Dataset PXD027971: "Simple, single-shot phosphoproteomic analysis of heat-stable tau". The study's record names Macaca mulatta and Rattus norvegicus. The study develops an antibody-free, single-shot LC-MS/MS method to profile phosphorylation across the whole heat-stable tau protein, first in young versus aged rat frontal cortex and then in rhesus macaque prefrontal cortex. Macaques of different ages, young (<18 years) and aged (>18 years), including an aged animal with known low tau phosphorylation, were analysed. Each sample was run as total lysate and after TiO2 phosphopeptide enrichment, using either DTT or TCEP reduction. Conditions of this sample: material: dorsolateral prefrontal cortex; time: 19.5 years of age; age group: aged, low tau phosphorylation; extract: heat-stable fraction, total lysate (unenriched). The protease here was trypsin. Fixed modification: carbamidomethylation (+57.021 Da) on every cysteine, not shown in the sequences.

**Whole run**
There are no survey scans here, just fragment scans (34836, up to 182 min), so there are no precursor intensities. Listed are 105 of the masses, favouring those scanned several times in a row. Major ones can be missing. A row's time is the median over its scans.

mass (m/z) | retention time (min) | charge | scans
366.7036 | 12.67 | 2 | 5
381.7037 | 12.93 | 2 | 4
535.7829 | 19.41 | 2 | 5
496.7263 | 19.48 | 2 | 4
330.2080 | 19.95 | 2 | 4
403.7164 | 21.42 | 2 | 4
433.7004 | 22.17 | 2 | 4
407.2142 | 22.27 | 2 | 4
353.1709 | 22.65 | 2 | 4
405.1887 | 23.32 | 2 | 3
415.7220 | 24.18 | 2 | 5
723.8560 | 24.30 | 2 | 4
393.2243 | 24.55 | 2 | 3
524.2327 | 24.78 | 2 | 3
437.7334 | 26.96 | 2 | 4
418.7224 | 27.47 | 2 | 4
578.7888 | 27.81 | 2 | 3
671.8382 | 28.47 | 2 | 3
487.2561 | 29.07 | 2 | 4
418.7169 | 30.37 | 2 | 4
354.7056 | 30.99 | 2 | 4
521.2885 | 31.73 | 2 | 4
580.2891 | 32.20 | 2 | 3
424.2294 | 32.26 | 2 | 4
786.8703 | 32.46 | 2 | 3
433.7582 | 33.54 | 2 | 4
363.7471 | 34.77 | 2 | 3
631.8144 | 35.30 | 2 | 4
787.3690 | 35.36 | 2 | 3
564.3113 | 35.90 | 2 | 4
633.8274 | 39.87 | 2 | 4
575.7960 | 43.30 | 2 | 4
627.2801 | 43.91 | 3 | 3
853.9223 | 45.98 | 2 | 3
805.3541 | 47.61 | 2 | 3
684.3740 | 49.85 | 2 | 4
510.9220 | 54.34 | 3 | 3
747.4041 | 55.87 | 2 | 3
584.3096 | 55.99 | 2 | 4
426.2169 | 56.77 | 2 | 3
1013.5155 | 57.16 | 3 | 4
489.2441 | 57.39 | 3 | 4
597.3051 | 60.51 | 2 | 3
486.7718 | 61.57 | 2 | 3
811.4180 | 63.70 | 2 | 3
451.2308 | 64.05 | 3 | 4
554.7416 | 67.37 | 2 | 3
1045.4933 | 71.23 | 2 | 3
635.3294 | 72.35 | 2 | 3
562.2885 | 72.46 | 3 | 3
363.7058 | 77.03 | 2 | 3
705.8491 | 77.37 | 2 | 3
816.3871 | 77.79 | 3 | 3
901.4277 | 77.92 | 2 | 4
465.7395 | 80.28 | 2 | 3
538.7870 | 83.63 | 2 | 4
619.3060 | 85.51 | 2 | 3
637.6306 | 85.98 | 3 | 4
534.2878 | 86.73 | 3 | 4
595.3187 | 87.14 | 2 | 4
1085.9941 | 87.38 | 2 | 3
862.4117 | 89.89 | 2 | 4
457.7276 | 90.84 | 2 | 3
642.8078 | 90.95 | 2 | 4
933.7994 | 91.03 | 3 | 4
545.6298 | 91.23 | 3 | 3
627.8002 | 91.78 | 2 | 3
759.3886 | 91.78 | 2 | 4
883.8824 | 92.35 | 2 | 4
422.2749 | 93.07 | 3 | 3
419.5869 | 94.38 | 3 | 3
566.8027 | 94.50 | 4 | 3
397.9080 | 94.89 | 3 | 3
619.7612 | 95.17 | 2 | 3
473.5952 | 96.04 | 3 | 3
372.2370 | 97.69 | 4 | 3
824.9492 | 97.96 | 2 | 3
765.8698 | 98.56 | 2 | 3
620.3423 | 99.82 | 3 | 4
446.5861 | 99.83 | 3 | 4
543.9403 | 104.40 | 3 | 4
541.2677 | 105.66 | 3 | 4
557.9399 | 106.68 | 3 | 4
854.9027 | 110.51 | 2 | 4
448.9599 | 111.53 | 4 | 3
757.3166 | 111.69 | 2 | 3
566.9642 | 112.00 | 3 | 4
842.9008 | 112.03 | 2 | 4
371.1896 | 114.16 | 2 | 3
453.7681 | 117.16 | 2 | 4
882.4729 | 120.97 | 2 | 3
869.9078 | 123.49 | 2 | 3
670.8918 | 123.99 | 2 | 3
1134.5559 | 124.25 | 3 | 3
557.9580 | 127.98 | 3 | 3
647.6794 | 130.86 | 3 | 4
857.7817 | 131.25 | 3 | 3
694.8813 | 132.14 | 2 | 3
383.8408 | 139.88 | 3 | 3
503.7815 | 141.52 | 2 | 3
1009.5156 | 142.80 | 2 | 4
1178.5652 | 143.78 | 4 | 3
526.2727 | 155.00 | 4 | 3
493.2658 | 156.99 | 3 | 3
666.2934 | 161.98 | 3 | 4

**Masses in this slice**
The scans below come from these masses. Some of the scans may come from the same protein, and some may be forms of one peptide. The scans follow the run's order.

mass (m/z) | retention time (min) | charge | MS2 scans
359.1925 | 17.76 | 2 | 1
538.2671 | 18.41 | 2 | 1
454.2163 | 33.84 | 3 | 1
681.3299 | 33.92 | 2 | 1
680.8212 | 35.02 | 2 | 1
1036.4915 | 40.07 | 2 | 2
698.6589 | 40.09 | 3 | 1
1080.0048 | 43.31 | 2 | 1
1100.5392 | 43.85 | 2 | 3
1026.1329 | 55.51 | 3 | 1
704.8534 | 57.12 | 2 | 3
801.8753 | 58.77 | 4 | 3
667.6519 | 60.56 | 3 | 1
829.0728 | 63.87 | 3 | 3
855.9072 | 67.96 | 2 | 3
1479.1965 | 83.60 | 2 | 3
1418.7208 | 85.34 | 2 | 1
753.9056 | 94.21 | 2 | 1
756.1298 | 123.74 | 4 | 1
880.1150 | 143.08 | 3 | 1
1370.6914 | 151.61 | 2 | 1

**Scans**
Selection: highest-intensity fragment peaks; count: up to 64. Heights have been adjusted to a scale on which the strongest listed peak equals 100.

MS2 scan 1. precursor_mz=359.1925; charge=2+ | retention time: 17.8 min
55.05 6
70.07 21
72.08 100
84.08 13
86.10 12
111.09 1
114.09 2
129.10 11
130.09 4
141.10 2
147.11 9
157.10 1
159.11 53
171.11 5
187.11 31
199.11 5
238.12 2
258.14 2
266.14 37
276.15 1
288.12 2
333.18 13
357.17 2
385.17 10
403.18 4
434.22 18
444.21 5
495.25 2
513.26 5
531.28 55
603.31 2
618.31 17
Leading candidate: VSPTGEK
Conf.: confident
What each peak is: Imm-V = 72.08, y5 = 531.28, a2 = 159.11, y5²⁺ = 266.14, b2 = 187.11, Imm-P = 70.07, y4 = 434.22, y6 = 618.31, y3 = 333.18, Imm-K-NH3 = 84.08, y1-H2O = 129.10, internal PTGE = 385.17, y1 = 147.11, internal PT-CO = 171.11, internal PT = 199.11, y5-H2O = 513.26, y1-NH3 = 130.09, y2-H2O = 258.14, internal TGE = 288.12, y2 = 276.15

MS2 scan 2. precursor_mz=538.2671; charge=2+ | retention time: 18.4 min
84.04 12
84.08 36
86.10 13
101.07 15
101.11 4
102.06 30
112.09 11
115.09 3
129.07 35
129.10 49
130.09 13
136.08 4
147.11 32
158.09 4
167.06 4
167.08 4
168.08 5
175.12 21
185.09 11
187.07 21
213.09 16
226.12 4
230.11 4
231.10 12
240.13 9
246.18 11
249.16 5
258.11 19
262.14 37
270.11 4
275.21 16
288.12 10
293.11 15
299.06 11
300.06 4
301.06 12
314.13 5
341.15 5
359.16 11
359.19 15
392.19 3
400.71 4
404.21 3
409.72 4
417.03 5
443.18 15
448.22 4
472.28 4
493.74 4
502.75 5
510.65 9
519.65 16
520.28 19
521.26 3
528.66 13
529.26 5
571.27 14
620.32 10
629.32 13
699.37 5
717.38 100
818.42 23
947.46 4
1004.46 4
Leading candidate: AGETPSEEKK
Conf.: confident
What each peak is: y6 = 717.38, y1-H2O = 129.10, Imm-K-NH3 = 84.08, b2 = 129.07, y1 = 147.11, Imm-E = 102.06, y7 = 818.42, b3 = 258.11, y2 = 275.21, internal PSEE = 443.18, a2 = 101.07, y6²⁺ = 359.19, internal PSEEK = 571.27, y1-NH3 = 130.09, Imm-E-H2O = 84.04, b4 = 359.16, internal GET = 288.12, y5 = 620.32, b4-H2O = 341.15, p-H2O²⁺ = 529.26, y6-H2O = 699.37, internal PSE = 314.13, y9²⁺ = 502.75, y7²⁺ = 409.72, y7-H2O²⁺ = 400.71, internal GET-H2O = 270.11, y8 = 947.46, Imm-K = 101.11, a3 = 230.11

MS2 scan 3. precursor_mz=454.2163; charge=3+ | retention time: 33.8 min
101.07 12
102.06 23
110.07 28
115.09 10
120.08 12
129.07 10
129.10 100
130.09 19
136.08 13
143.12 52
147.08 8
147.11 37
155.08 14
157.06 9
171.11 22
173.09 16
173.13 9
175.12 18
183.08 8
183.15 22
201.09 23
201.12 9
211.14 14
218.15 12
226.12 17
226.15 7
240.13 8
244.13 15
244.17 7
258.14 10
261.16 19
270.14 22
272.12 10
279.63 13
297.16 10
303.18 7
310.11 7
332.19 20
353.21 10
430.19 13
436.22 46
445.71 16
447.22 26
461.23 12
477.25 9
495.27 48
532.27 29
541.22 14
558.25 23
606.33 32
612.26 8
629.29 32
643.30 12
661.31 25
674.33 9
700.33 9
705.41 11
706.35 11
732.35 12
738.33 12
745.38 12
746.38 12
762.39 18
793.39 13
Leading candidate: KDDAQAAEAEANK
Conf.: confident
What each peak is: y1-H2O = 129.10, y1 = 147.11, b6 = 629.29, y5 = 532.27, y6 = 661.31, b5 = 558.25, Imm-E = 102.06, y3 = 332.19, y1-NH3 = 130.09, y2 = 261.16, b2-H2O = 226.12, b2 = 244.13, b5-NH3 = 541.22, b4 = 430.19, b5²⁺ = 279.63, y7 = 732.35, y4 = 461.23, Imm-Q = 101.07, y6-H2O = 643.30, internal AAE = 272.12, b7 = 700.33, b6-NH3 = 612.26

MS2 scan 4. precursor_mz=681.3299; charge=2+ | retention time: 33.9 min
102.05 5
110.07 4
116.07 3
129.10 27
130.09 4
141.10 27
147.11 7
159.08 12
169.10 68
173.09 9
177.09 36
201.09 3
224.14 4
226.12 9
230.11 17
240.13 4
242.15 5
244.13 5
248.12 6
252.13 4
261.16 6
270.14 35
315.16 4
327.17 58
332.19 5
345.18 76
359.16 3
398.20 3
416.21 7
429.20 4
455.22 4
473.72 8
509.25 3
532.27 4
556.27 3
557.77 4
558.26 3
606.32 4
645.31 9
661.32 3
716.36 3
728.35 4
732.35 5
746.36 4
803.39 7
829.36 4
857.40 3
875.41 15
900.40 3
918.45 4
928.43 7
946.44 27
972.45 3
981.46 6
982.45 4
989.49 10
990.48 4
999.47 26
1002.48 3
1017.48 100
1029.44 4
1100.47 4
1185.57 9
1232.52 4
Leading candidate: KGEGTTATEAAPATG
Conf.: confident
What each peak is: b11 = 1017.48, y4 = 345.18, b2-NH3 = 169.10, y4-H2O = 327.17, y2 = 177.09, internal PAT = 270.14, b10 = 946.44, b11-H2O = 999.47, y3-H2O = 230.11, b9 = 875.41, y2-H2O = 159.08, b7 = 645.31, b13 = 1185.57, internal TA = 173.09, b10²⁺ = 473.72, y5 = 416.21, b10-H2O = 928.43, y3 = 248.12, Imm-E = 102.05, internal AAP = 240.13, internal PAT-H2O = 252.13, b8 = 746.36, a10 = 918.45, b12²⁺ = 557.77, b5-H2O = 455.22, b3 = 315.16, b9-H2O²⁺ = 429.20, b8-H2O = 728.35, b6-H2O = 556.27, b11²⁺ = 509.25, y11-H2O = 972.45, internal EA = 201.09, y5-H2O = 398.20, b9-H2O = 857.40

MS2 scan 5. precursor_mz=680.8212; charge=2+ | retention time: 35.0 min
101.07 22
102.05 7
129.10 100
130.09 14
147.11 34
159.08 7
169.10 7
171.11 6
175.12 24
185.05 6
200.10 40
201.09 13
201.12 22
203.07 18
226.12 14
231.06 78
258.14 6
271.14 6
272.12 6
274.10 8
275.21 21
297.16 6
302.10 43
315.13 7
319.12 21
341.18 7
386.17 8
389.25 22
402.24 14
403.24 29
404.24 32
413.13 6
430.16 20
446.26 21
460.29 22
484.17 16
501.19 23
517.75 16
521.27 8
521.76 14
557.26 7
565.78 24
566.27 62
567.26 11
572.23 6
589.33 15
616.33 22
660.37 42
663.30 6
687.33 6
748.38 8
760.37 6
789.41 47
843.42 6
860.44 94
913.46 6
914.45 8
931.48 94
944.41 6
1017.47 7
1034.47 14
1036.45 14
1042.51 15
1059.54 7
Leading candidate: DDAQAAEAEANKK
Conf.: confident
What each peak is: y1-H2O = 129.10, y9 = 931.48, y8 = 860.44, b2 = 231.06, y7 = 789.41, b3 = 302.10, y6 = 660.37, internal AQ = 200.10, y1 = 147.11, b5 = 501.19, y4 = 460.29, y3 = 389.25, Imm-Q = 101.07, y2 = 275.21, b4 = 430.16, a2 = 203.07, b5-NH3 = 484.17, y5 = 589.33, y10-NH3 = 1042.51, y10-NH3²⁺ = 521.76, y1-NH3 = 130.09, internal AE = 201.09, a3 = 274.10, internal DAQA = 386.17, y9-NH3 = 914.45, y10-H2O²⁺ = 521.27, internal DAQ = 315.13, Imm-E = 102.05, y10 = 1059.54, internal AAE = 272.12, b6 = 572.23, internal AQA = 271.14, y9-H2O = 913.46, y8-NH3 = 843.42, b4-NH3 = 413.13

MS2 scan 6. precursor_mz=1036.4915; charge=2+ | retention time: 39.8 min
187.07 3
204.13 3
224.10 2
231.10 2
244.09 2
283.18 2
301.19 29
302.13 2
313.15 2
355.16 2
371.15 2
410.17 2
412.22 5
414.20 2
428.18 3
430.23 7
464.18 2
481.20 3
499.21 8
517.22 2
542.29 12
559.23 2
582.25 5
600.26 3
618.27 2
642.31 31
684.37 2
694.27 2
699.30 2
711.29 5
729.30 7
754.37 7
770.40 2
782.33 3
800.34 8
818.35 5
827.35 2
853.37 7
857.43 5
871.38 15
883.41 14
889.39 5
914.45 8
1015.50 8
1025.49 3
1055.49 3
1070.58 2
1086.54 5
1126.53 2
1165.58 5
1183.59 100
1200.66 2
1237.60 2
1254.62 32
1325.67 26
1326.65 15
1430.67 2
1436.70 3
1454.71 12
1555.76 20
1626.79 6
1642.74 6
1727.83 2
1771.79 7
Leading candidate: GEGTTATEAAPATGSKPDEPGK
Conf.: confident
What each peak is: y12 = 1183.59, y13 = 1254.62, y6 = 642.31, y3 = 301.19, y14 = 1325.67, y16 = 1555.76, b10-H2O = 871.38, y15 = 1454.71, internal PATGSK = 542.29, y9 = 914.45, b9-H2O = 800.34, y10 = 1015.50, b6-H2O = 499.21, b19 = 1771.79, b8-H2O = 729.30, y4 = 430.23, y17 = 1626.79, b18 = 1642.74, y12-H2O = 1165.58, b10 = 889.39, y8 = 857.43, b9 = 818.35, y4-H2O = 412.22, y11 = 1086.54, b5-H2O = 428.18, b7-H2O = 600.26, b2 = 187.07, y2 = 204.13, y15-H2O = 1436.70, internal ATE = 302.13, y7 = 770.40, y3-H2O = 283.18, b6 = 517.22, internal PATGS = 414.20, y18 = 1727.83, b16 = 1430.67, b7 = 618.27, internal TE = 231.10, y13-NH3 = 1237.60, b3 = 244.09

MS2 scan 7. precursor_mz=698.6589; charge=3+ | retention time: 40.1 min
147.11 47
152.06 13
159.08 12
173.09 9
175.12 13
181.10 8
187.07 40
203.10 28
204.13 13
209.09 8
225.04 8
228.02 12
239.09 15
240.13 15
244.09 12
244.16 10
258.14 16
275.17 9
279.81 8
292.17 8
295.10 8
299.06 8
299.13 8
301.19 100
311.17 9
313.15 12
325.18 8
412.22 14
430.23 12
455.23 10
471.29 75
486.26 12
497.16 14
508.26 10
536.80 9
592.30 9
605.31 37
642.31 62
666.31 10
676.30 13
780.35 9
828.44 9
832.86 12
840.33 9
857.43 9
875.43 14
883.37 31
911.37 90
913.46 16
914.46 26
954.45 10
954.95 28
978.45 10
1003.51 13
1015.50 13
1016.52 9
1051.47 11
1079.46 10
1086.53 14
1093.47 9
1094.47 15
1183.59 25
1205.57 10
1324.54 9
Compared with scan 6, the neutral mass is about 21.99 Da heavier. Recurring here: that scan's y3, y4, y6, y8, y9, y10, y11 and y12. Moved by the same mass: scan 6's b9 to 840.33, b10 to 911.37.
Leading candidate: GEGTTATEAAPATGSKPDEPGK and a sodium ion in place of a proton (+21.982 Da), position not fixed by the fragments
Conf.: probable
What each peak is: y3 = 301.19, b10 = 911.37, y6 = 642.31, y1 = 147.11, b2 = 187.07, a10 = 883.37, internal TT = 203.10, y9 = 914.46, y12 = 1183.59, internal AAP = 240.13, y11 = 1086.53, y4-H2O = 412.22, y10 = 1015.50, y2 = 204.13, b3 = 244.09, a2 = 159.08, y4 = 430.23, a12 = 1051.47, y20²⁺ = 954.45, y10²⁺ = 508.26, b12 = 1079.46, internal TA = 173.09, y8 = 857.43, b9 = 840.33, y12²⁺ = 592.30, internal AAPA = 311.17

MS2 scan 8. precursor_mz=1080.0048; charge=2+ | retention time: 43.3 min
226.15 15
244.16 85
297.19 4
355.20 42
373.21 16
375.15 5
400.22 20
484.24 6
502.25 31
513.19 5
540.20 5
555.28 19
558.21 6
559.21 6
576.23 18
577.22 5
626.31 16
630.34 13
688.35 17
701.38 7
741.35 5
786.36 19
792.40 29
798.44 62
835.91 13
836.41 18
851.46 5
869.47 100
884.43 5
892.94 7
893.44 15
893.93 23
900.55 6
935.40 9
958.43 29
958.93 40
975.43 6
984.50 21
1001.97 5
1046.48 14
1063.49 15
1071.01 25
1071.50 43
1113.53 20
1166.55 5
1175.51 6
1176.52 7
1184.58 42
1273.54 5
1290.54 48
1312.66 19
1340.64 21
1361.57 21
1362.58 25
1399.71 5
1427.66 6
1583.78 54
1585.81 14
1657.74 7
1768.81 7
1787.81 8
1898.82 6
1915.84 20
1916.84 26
Leading candidate: ASTDNSPSSKAEDAPAKEEPK
Conf.: confident
What each peak is: y8 = 869.47, y2 = 244.16, y7 = 798.44, y15 = 1583.78, b13 = 1290.54, p-NH3²⁺ = 1071.50, y3-H2O = 355.20, y11 = 1184.58, b19²⁺ M+1 = 958.93, y4 = 502.25, y15²⁺ = 792.40, b19²⁺ = 958.43, b19 M+1 = 1916.84, b14 M+1 = 1362.58, p-H2O²⁺ = 1071.01, b14 = 1361.57, y9 = 984.50, b19 = 1915.84, internal PSSK = 400.22, y10 = 1113.53, y12 = 1312.66, internal PAKEE = 555.28, y16²⁺ M+1 = 836.41, b6 = 576.23, y3 = 373.21, y2-H2O = 226.15, y17²⁺ M+1 = 893.44, b11 = 1046.48, y16²⁺ = 835.91, y5 = 630.34, b18-H2O = 1768.81, y6 = 701.38, b17 = 1657.74, b12 M+1 = 1176.52, y17²⁺ = 892.94, b10 = 975.43, b6-NH3 = 559.21, b6-H2O = 558.21, b19-NH3 = 1898.82, y4-H2O = 484.24, b12 = 1175.51, y11-H2O = 1166.55, y13 = 1399.71, b4 = 375.15, y8-H2O = 851.46, y17-NH3²⁺ = 884.43, internal PAK = 297.19

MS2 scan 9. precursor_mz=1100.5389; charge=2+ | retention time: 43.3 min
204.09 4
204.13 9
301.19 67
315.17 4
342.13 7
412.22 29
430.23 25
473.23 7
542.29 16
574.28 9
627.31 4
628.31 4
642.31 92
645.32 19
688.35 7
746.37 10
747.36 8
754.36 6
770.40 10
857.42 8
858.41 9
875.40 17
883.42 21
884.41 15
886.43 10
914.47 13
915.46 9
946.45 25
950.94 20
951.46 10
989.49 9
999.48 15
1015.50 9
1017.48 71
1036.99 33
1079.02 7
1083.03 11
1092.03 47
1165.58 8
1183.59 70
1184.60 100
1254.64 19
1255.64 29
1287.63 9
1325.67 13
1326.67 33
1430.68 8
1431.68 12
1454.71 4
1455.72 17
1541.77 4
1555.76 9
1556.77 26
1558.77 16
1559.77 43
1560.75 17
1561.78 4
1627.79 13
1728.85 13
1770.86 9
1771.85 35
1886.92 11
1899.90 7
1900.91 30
Compared with scan 6, this peptide measures about 128.09 Da heavier. Recurring here: that scan's y7, y9, y10, y12, y13, y14, y15 and y16. Shifted by that mass: that scan's b2 to 315.17 (b3 here), b6 to 645.32 (b7 here), b7 to 746.37 (b8 here), b9 to 946.45 (b10 here), b10 to 1017.48 (b11 here).
Leading candidate: KGEGTTATEAAPATGSKPDEPGK
Conf.: confident
What each peak is: y12 M+1 = 1184.60, y6 = 642.31, b11 = 1017.48, y12 = 1183.59, y3 = 301.19, p-NH3²⁺ = 1092.03, y13 M+1 = 1255.64, y4-H2O = 412.22, y4 = 430.23, b10 = 946.45, y13 = 1254.64, b7 = 645.32, b9 = 875.40, b17 = 1558.77, internal PATGSK = 542.29, b11-H2O = 999.48, y14 = 1325.67, y9 = 914.47, b16 M+1 = 1431.68, b8 = 746.37, y7 = 770.40, y10 = 1015.50, b6 = 574.28, y2 = 204.13, b19 = 1770.86, a11 = 989.49, y16 = 1555.76, y12-H2O = 1165.58, b16 = 1430.68, b20 = 1899.90, b5 = 473.23, internal PDE = 342.13, y15 = 1454.71, b17-NH3 = 1541.77, b7-H2O = 627.31, b3 = 315.17

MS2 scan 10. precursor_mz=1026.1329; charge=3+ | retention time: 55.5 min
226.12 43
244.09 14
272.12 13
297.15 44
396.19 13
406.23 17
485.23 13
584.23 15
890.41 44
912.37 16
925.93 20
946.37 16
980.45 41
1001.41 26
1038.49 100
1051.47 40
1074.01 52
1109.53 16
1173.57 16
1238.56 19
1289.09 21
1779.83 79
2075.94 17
Leading candidate: GEGDAATEQAAPQAPASSEEKAGSAETESATK
Conf.: probable
What each peak is: y21²⁺ = 1038.49, y18 = 1779.83, y22²⁺ = 1074.01, y18²⁺ = 890.41, internal APQ = 297.15, internal PQ = 226.12, y10 = 980.45, b11 = 1001.41, y19²⁺ = 925.93, y4 = 406.23, b10-H2O = 912.37, y24²⁺ = 1173.57, y23²⁺ = 1109.53, b7-H2O = 584.23, b3 = 244.09

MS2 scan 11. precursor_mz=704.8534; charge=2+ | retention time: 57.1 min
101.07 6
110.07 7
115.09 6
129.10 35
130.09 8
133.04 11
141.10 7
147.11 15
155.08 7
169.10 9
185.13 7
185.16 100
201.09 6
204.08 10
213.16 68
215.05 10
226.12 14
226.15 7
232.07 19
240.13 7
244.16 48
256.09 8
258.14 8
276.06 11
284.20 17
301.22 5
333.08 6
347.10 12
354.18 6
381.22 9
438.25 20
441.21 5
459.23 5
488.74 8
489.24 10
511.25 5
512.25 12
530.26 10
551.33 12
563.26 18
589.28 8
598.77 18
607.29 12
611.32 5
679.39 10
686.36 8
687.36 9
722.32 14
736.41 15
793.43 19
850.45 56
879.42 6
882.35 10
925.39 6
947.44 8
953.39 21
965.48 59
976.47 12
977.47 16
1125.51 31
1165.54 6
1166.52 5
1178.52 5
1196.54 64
Leading candidate: VIACDGGGGALGHPK
Conf.: confident
What each peak is: a2 = 185.16, b2 = 213.16, y13 = 1196.54, y11 = 965.48, y10 = 850.45, y2 = 244.16, y1-H2O = 129.10, y12 = 1125.51, y4 = 438.25, internal AC = 232.07, y9 = 793.43, y13²⁺ = 598.77, y12²⁺ = 563.26, b3 = 284.20, y8 = 736.41, y1 = 147.11, y5 = 551.33, internal ACD = 347.10, Imm-C(cam) = 133.04, internal CD = 276.06, y7 = 679.39, internal AC-CO = 204.08, y3 = 381.22, y1-NH3 = 130.09, Imm-H = 110.07, internal IA = 185.13, y2-H2O = 226.15, b13 = 1165.54, internal CDG = 333.08

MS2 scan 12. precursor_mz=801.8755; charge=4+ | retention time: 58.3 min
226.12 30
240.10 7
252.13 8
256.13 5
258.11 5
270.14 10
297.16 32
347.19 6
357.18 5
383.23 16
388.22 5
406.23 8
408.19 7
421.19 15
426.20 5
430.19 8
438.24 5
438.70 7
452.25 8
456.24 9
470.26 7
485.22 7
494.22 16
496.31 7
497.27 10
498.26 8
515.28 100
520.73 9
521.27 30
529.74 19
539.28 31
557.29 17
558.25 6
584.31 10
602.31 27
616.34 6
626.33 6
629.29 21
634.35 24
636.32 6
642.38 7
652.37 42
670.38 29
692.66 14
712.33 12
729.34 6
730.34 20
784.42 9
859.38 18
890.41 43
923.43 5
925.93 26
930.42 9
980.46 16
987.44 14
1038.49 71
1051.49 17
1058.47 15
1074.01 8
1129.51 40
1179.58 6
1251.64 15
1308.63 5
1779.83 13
Compared with scan 10, this peptide measures about 128.10 Da heavier. Recurring here: that scan's y4, y10, y18, y18²⁺, y19²⁺, y21²⁺ and y22²⁺. Shifted by that mass: that scan's b11 to 1129.51 (b12 here).
Leading candidate: KGEGDAATEQAAPQAPASSEEKAGSAETESATK
Conf.: confident
What each peak is: y21²⁺ = 1038.49, y18²⁺ = 890.41, b12 = 1129.51, b3-H2O = 297.16, internal PQ = 226.12, y19²⁺ = 925.93, b7 = 629.29, b8 = 730.34, b11²⁺ = 529.74, b9 = 859.38, y11 = 1051.49, y10 = 980.46, b10²⁺ = 494.22, b9-H2O²⁺ = 421.19, b11 = 1058.47, b10 = 987.44, y21³⁺ = 692.66, y18 = 1779.83, b8-H2O = 712.33, b11-H2O²⁺ = 520.73, y22²⁺ = 1074.01, b9²⁺ = 430.19, y4 = 406.23, b10-H2O²⁺ = 485.22, internal EQ-H2O = 240.10, y12 = 1179.58, y6 = 636.32, b6 = 558.25, internal EQ = 258.11, internal PAS = 256.13, y9 = 923.43, y4-H2O = 388.22, y13 = 1308.63

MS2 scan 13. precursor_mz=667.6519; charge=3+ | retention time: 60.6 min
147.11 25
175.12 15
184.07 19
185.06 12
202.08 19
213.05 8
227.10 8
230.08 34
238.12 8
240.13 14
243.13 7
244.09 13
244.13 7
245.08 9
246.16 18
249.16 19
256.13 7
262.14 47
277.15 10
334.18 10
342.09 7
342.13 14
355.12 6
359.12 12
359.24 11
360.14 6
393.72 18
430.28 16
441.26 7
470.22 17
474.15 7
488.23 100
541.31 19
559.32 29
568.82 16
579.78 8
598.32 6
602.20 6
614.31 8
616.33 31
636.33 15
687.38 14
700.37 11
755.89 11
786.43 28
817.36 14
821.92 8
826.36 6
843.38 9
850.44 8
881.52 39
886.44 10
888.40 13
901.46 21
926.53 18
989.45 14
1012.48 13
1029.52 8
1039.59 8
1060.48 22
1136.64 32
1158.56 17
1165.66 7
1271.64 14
Leading candidate: NDEDQKIEQDGIKPEDK
Conf.: confident
What each peak is: y4 = 488.23, y2 = 262.14, b2 = 230.08, y5 = 616.33, y7 = 786.43, y1 = 147.11, y8 = 901.46, a2 = 202.08, y7²⁺ = 393.72, y10 = 1158.56, y4-H2O = 470.22, y11²⁺ = 636.33, y11 = 1271.64, internal PED = 342.13, internal DQ = 244.09, y9-NH3 = 1012.48, b3 = 359.12, y13-NH3²⁺ = 755.89, y12²⁺ = 700.37, y15²⁺ = 886.44, b7 = 843.38, internal DE = 245.08, b2-NH3 = 213.05, y14²⁺ = 821.92, y10²⁺ = 579.78, internal PE = 227.10, y9 = 1029.52, y2-H2O = 244.13, b4 = 474.15, b3-NH3 = 342.09, internal IE = 243.13, b5 = 602.20, b7-NH3 = 826.36, y5-H2O = 598.32

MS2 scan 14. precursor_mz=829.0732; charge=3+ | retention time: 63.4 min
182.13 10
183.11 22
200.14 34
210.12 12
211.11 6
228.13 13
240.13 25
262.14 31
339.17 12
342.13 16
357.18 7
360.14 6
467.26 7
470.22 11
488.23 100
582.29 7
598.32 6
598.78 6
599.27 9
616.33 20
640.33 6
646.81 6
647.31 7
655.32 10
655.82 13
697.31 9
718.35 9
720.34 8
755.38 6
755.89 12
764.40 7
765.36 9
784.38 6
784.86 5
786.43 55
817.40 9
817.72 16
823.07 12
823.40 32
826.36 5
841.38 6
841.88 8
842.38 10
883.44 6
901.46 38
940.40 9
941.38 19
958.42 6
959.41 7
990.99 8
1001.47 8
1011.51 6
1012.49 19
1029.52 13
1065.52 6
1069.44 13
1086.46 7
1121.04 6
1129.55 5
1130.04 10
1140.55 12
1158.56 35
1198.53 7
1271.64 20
Relative to scan 13, the neutral mass is about 484.26 Da heavier. Recurring here: that scan's y2, y4, y5, y7, y8, y9, y10 and y11. Shifted by that mass: scan 13's b4 to 958.42 (b8 here), b5 to 1086.46 (b9 here).
Leading candidate: QVEKNDEDQKIEQDGIKPEDK
Conf.: confident
What each peak is: y4 = 488.23, y7 = 786.43, y8 = 901.46, y10 = 1158.56, a2 = 200.14, p-NH3³⁺ = 823.40, y2 = 262.14, y11 = 1271.64, y5 = 616.33, y9-NH3 = 1012.49, b8-NH3 = 941.38, internal PED = 342.13, y9 = 1029.52, b11-NH3²⁺ = 655.82, b9-NH3 = 1069.44, b2 = 228.13, y13-NH3²⁺ = 755.89, y10-H2O = 1140.55, b3-H2O = 339.17, p-H2O³⁺ = 823.07, b2-H2O = 210.12, y4-H2O = 470.22, b11-H2O²⁺ = 655.32, y19²⁺ M+1 = 1130.04, b8-H2O = 940.40, b10-NH3²⁺ = 599.27, b6-NH3 = 697.31, b12-NH3²⁺ = 720.34, b14-NH3²⁺ = 841.88, b17-NH3²⁺ = 990.99, b9 = 1086.46, b3 = 357.18, b4-H2O = 467.26, b5-NH3 = 582.29, y13²⁺ = 764.40, b8 = 958.42, y8-H2O = 883.44, b10-H2O²⁺ = 598.78, b2-NH3 = 211.11, y9-H2O = 1011.51, y5-H2O = 598.32, y19-NH3²⁺ = 1121.04, b14-H2O²⁺ = 841.38, b7-NH3 = 826.36, y19²⁺ = 1129.55

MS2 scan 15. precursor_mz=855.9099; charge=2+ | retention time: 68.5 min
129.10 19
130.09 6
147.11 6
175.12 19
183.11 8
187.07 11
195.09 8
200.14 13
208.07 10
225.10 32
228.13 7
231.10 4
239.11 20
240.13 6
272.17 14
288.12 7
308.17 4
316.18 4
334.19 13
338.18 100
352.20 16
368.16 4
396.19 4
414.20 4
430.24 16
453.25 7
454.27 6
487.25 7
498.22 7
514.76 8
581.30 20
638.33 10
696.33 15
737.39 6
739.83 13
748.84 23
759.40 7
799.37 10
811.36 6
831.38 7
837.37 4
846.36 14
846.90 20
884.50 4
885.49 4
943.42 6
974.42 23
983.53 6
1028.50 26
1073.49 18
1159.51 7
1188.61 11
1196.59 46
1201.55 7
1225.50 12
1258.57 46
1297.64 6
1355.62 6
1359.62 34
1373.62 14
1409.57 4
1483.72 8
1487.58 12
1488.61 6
Leading candidate: ITHTGQVYDDKDYR
Conf.: confident
What each peak is: y2 = 338.18, y10 = 1258.57, y11 = 1359.62, y7 = 974.42, y12²⁺ = 748.84, p-H2O²⁺ = 846.90, y4 = 581.30, internal TH = 239.11, y1 = 175.12, y8 = 1073.49, b3 = 352.20, y5 = 696.33, b12 = 1373.62, y12-H2O²⁺ = 739.83, b3-H2O = 334.19, internal QV-CO = 200.14, b6 = 638.33, y13²⁺ = 799.37, b4 = 453.25, internal QV = 228.13, y9 = 1201.55, y6 = 811.36, b12-H2O = 1355.62, b7 = 737.39

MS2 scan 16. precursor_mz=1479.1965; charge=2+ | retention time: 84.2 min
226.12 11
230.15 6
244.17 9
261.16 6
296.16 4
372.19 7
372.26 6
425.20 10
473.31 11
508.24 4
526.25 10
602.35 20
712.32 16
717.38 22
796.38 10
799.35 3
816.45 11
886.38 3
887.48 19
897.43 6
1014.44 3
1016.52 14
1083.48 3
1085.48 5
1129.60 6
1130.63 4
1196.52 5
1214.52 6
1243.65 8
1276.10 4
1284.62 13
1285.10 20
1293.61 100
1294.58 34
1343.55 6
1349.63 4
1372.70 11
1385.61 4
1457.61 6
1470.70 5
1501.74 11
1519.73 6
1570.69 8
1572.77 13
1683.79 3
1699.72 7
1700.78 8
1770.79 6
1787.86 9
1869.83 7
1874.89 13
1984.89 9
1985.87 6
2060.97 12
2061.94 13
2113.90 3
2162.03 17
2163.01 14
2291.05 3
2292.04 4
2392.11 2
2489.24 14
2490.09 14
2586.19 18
Leading candidate: ATAQPPTETGESSQAEENIEAVDETKPK
Conf.: confident
What each peak is: y24²⁺ = 1293.61, y6 = 717.38, y5 = 602.35, y24-NH3²⁺ = 1285.10, y8 = 887.48, y24 = 2586.19, y9 = 1016.52, y17 = 1874.89, y14 = 1572.77, y19 = 2060.97, y4 = 473.31, y7 = 816.45, y12 = 1372.70, y13 = 1501.74, b3-H2O = 226.12, b8 = 796.38, internal PPTET = 526.25, internal PPTE = 425.20, y16 = 1787.86, y2 = 244.17, y11 = 1243.65, b4 = 372.19, y3 = 372.26, internal TK = 230.15, b9 = 897.43, y10 = 1129.60, y21 M+1 = 2292.04, internal PPT = 296.16, b14 = 1385.61, y21 = 2291.05, y22 = 2392.11

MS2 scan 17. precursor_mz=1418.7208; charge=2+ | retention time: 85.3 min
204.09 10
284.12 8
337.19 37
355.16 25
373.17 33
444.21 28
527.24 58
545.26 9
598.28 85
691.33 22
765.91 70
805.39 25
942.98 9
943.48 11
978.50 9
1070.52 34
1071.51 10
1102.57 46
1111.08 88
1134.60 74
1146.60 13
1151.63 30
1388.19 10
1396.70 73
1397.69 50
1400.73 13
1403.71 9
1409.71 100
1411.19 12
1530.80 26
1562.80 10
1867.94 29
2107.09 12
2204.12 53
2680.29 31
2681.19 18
Leading candidate: [Acetyl]-SATAATAPPAAPAGEGGPPAPPPNLTSNRR
Conf.: probable
What each peak is: p-H2O²⁺ = 1409.71, y23²⁺ = 1111.08, b7-H2O = 598.28, y10-NH3 = 1134.60, y15²⁺ = 765.91, b6-H2O = 527.24, b25 = 2204.12, b13-H2O = 1102.57, internal APPA = 337.19, b4 = 373.17, y10 = 1151.63, y19-NH3 = 1867.94, b5 = 444.21, y15 = 1530.80, b4-H2O = 355.16, y24²⁺ = 1146.60, y22-NH3 = 2107.09, y19²⁺ M+1 = 943.48, y19²⁺ = 942.98, y20²⁺ = 978.50, b6 = 545.26, b3-H2O = 284.12

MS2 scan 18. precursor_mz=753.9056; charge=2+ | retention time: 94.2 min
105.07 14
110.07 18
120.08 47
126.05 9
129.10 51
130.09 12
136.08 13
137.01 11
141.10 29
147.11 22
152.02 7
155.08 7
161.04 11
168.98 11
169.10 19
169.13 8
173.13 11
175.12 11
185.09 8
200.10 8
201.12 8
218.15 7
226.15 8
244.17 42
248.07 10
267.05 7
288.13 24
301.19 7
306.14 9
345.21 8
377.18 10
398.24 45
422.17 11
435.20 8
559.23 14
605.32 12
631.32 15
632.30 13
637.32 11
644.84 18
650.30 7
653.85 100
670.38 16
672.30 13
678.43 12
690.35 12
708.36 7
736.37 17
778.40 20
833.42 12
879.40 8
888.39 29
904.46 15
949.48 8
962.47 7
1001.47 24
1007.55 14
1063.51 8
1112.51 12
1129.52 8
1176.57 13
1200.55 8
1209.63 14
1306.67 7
Leading candidate: SLPPAEELPVETPK
Conf.: probable
What each peak is: y12²⁺ = 653.85, y1-H2O = 129.10, y2 = 244.17, y1 = 147.11, y12-H2O²⁺ = 644.84, y6 = 670.38, y11 = 1209.63, y11²⁺ = 605.32, y1-NH3 = 130.09, a2 = 173.13, internal PPAEEL = 637.32, y3 = 345.21, b2 = 201.12, y2-H2O = 226.15
Probable co-eluting peptide: GTFAQLSELHCDK [z=2] - b3 = 306.14, b4 = 377.18, y3 = 422.17, y4 = 559.23, y7 = 888.39, y8 = 1001.47

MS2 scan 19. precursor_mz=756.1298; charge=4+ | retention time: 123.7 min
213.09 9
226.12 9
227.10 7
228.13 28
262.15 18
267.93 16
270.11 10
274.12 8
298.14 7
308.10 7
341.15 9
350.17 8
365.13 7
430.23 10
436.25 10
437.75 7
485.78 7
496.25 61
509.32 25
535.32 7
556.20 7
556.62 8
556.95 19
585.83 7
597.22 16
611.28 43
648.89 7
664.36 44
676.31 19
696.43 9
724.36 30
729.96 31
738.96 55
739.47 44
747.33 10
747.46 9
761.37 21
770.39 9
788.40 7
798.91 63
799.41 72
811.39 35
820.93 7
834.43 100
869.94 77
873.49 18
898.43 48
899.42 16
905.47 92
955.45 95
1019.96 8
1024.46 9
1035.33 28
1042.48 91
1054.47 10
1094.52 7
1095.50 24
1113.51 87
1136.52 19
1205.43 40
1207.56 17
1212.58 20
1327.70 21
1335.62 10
Leading candidate: VRGPVPQHVVEEPDGAAAVASGSSLDSFSR
Conf.: confident
What each peak is: b16²⁺ = 834.43, y9 = 955.45, b18²⁺ = 905.47, y10 = 1042.48, y11 = 1113.51, b17²⁺ = 869.94, b15²⁺ M+1 = 799.41, b15²⁺ = 798.91, y4 = 496.25, y8 = 898.43, b12²⁺ = 664.36, y5 = 611.28, y7 = 811.39, y6 = 724.36, b5 = 509.32, y11-H2O = 1095.50, b12 = 1327.70, y12 = 1212.58, y2 = 262.15, b8²⁺ = 436.25, internal PDG = 270.11, internal PDGA = 341.15, internal PD = 213.09, y10-H2O = 1024.46, internal PQ = 226.12, b14²⁺ = 770.39, b16³⁺ = 556.62, b9²⁺ = 485.78, internal EP = 227.10, b10²⁺ = 535.32

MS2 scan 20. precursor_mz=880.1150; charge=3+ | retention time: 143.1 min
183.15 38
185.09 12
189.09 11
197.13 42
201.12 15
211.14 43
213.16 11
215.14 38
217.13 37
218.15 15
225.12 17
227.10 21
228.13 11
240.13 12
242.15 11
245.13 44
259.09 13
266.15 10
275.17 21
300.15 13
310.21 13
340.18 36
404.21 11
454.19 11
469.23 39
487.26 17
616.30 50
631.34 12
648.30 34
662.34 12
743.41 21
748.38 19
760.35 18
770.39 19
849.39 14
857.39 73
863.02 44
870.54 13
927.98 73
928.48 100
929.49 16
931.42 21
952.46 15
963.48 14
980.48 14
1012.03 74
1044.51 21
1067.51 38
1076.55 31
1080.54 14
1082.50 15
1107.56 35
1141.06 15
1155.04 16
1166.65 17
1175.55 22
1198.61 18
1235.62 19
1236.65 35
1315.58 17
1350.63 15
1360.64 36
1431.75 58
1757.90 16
Leading candidate: FPLEEPAPPGPRPLPWPPGSDEGAK
Conf.: confident
What each peak is: y18²⁺ M+1 = 928.48, y20²⁺ = 1012.03, y18²⁺ = 927.98, y9 = 857.39, b5 = 616.30, b2 = 245.13, internal PLEE = 469.23, a2 = 217.13, internal PLE = 340.18, y21²⁺ = 1076.55, y3 = 275.17, y12-H2O = 1235.62, y8 = 760.35, b4 = 487.26, y17 = 1757.90, y2 = 218.15, y2-NH3 = 201.12, y22²⁺ = 1141.06, y19²⁺ = 963.48, y4 = 404.21, internal PPGSD = 454.19, internal PAP = 266.15
Probable co-eluting peptide: ELGVGQMDWGNNLGLR [z=2] - b3 = 300.15, y7 = 743.41, y8 = 929.49, y9 = 1044.51, y12 = 1360.64

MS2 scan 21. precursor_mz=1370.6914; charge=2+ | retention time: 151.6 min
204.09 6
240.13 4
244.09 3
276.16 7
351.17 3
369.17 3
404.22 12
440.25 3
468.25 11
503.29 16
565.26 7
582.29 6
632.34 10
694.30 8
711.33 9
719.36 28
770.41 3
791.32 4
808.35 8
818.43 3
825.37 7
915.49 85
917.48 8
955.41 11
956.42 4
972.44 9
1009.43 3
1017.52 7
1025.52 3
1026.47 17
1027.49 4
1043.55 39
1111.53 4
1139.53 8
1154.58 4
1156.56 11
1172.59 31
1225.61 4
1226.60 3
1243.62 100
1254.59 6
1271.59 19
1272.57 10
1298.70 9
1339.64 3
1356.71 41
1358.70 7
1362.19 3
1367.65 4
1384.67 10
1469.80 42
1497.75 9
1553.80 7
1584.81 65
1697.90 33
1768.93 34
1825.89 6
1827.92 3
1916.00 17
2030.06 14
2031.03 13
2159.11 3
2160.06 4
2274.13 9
Leading candidate: [Gln->pyro-Glu]-QKEVNENFAIDLIAEQPVSEVQTR
Conf.: confident
What each peak is: y11 = 1243.62, y8 = 915.49, y14 = 1584.81, y13 = 1469.80, y12 = 1356.71, y9 = 1043.55, y16 = 1768.93, y15 = 1697.90, y10 = 1172.59, y6 = 719.36, b11 = 1271.59, y17 = 1916.00, y4 = 503.29, y18 = 2030.06, y3 = 404.22, b4 = 468.25, b8-NH3 = 955.41, b10 = 1156.56, y5 = 632.34, b12 = 1384.67, b8 = 972.44, b6 = 711.33, b13 = 1497.75, b6-NH3 = 694.30, b10-NH3 = 1139.53, b7-NH3 = 808.35, y2 = 276.16, b5-NH3 = 565.26, b7 = 825.37, b5 = 582.29, b16 = 1825.89, b12-NH3 = 1367.65, y11-H2O = 1225.61, y10-H2O = 1154.58, b2 = 240.13, p-NH3²⁺ = 1362.19, b3 = 369.17, y7 = 818.43, y11-NH3 = 1226.60, y19 = 2159.11, a4 = 440.25, b3-H2O = 351.17, internal NE = 244.09

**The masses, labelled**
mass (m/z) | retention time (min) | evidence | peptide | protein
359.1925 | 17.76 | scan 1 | VSPTGEK | NADH dehydrogenase [ubiquinone] iron-sulfur protein 6, mitochondrial (A0A8J8XJQ3)
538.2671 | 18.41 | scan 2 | AGETPSEEKK | Neuromodulin (G7MKD0)
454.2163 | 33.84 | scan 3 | KDDAQAAEAEANK | Neuromodulin (G7MKD0)
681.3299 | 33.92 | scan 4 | KGEGTTATEAAPATG | Neuromodulin (G7MKD0)
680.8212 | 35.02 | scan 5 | DDAQAAEAEANKK | Neuromodulin (G7MKD0)
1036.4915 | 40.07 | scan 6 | GEGTTATEAAPATGSKPDEPGK | Neuromodulin (G7MKD0)
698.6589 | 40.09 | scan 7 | GEGTTATEAAPATGSKPDEPGK and a sodium ion in place of a proton (+21.982 Da), position not fixed by the fragments | Neuromodulin (G7MKD0)
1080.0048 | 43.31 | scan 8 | ASTDNSPSSKAEDAPAKEEPK | Neuromodulin (G7MKD0)
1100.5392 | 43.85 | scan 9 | KGEGTTATEAAPATGSKPDEPGK | Neuromodulin (G7MKD0)
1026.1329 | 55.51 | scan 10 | GEGDAATEQAAPQAPASSEEKAGSAETESATK | Neuromodulin (G7MKD0)
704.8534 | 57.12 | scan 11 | VIACDGGGGALGHPK | NADH dehydrogenase [ubiquinone] iron-sulfur protein 6, mitochondrial (A0A8J8XJQ3)
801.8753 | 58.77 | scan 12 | KGEGDAATEQAAPQAPASSEEKAGSAETESATK | Neuromodulin (G7MKD0)
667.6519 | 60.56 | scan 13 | NDEDQKIEQDGIKPEDK | Neuromodulin (G7MKD0)
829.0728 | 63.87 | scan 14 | QVEKNDEDQKIEQDGIKPEDK | a variant or close relative of Neuromodulin (G7MKD0)
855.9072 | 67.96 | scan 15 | ITHTGQVYDDKDYR | NADH dehydrogenase [ubiquinone] iron-sulfur protein 6, mitochondrial (A0A8J8XJQ3)
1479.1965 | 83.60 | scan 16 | ATAQPPTETGESSQAEENIEAVDETKPK | Neuromodulin (G7MKD0)
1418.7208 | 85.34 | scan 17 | [Acetyl]-SATAATAPPAAPAGEGGPPAPPPNLTSNRR | VAMP2
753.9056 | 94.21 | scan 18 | SLPPAEELPVETPK | PRRT3
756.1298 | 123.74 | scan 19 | VRGPVPQHVVEEPDGAAAVASGSSLDSFSR | PRRT3
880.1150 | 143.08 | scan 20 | FPLEEPAPPGPRPLPWPPGSDEGAK | PRRC2A
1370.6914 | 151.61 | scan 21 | [Gln->pyro-Glu]-QKEVNENFAIDLIAEQPVSEVQTR | NADH dehydrogenase [ubiquinone] iron-sulfur protein 6, mitochondrial (A0A8J8XJQ3)

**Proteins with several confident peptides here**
- Scans 1, 11, 15 and 21: 4 peptides of NADH dehydrogenase [ubiquinone] iron-sulfur protein 6, mitochondrial (EGK_16330, A0A8J8XJQ3). These scans cover residues 32-52 and 60-98 of its 124 residues.
- Scans 2, 3, 4, 5, 6, 7, 8, 9, 10, 12, 13, 14 and 16: 12 peptides of Neuromodulin (EGK_11312, G7MKD0) or of its close relatives.
- Scans 18 and 19: 2 peptides of Proline-rich transmembrane protein 3 (PRRT3, F7HJU3). These scans cover residues 278-291 and 881-910 of its 982 residues.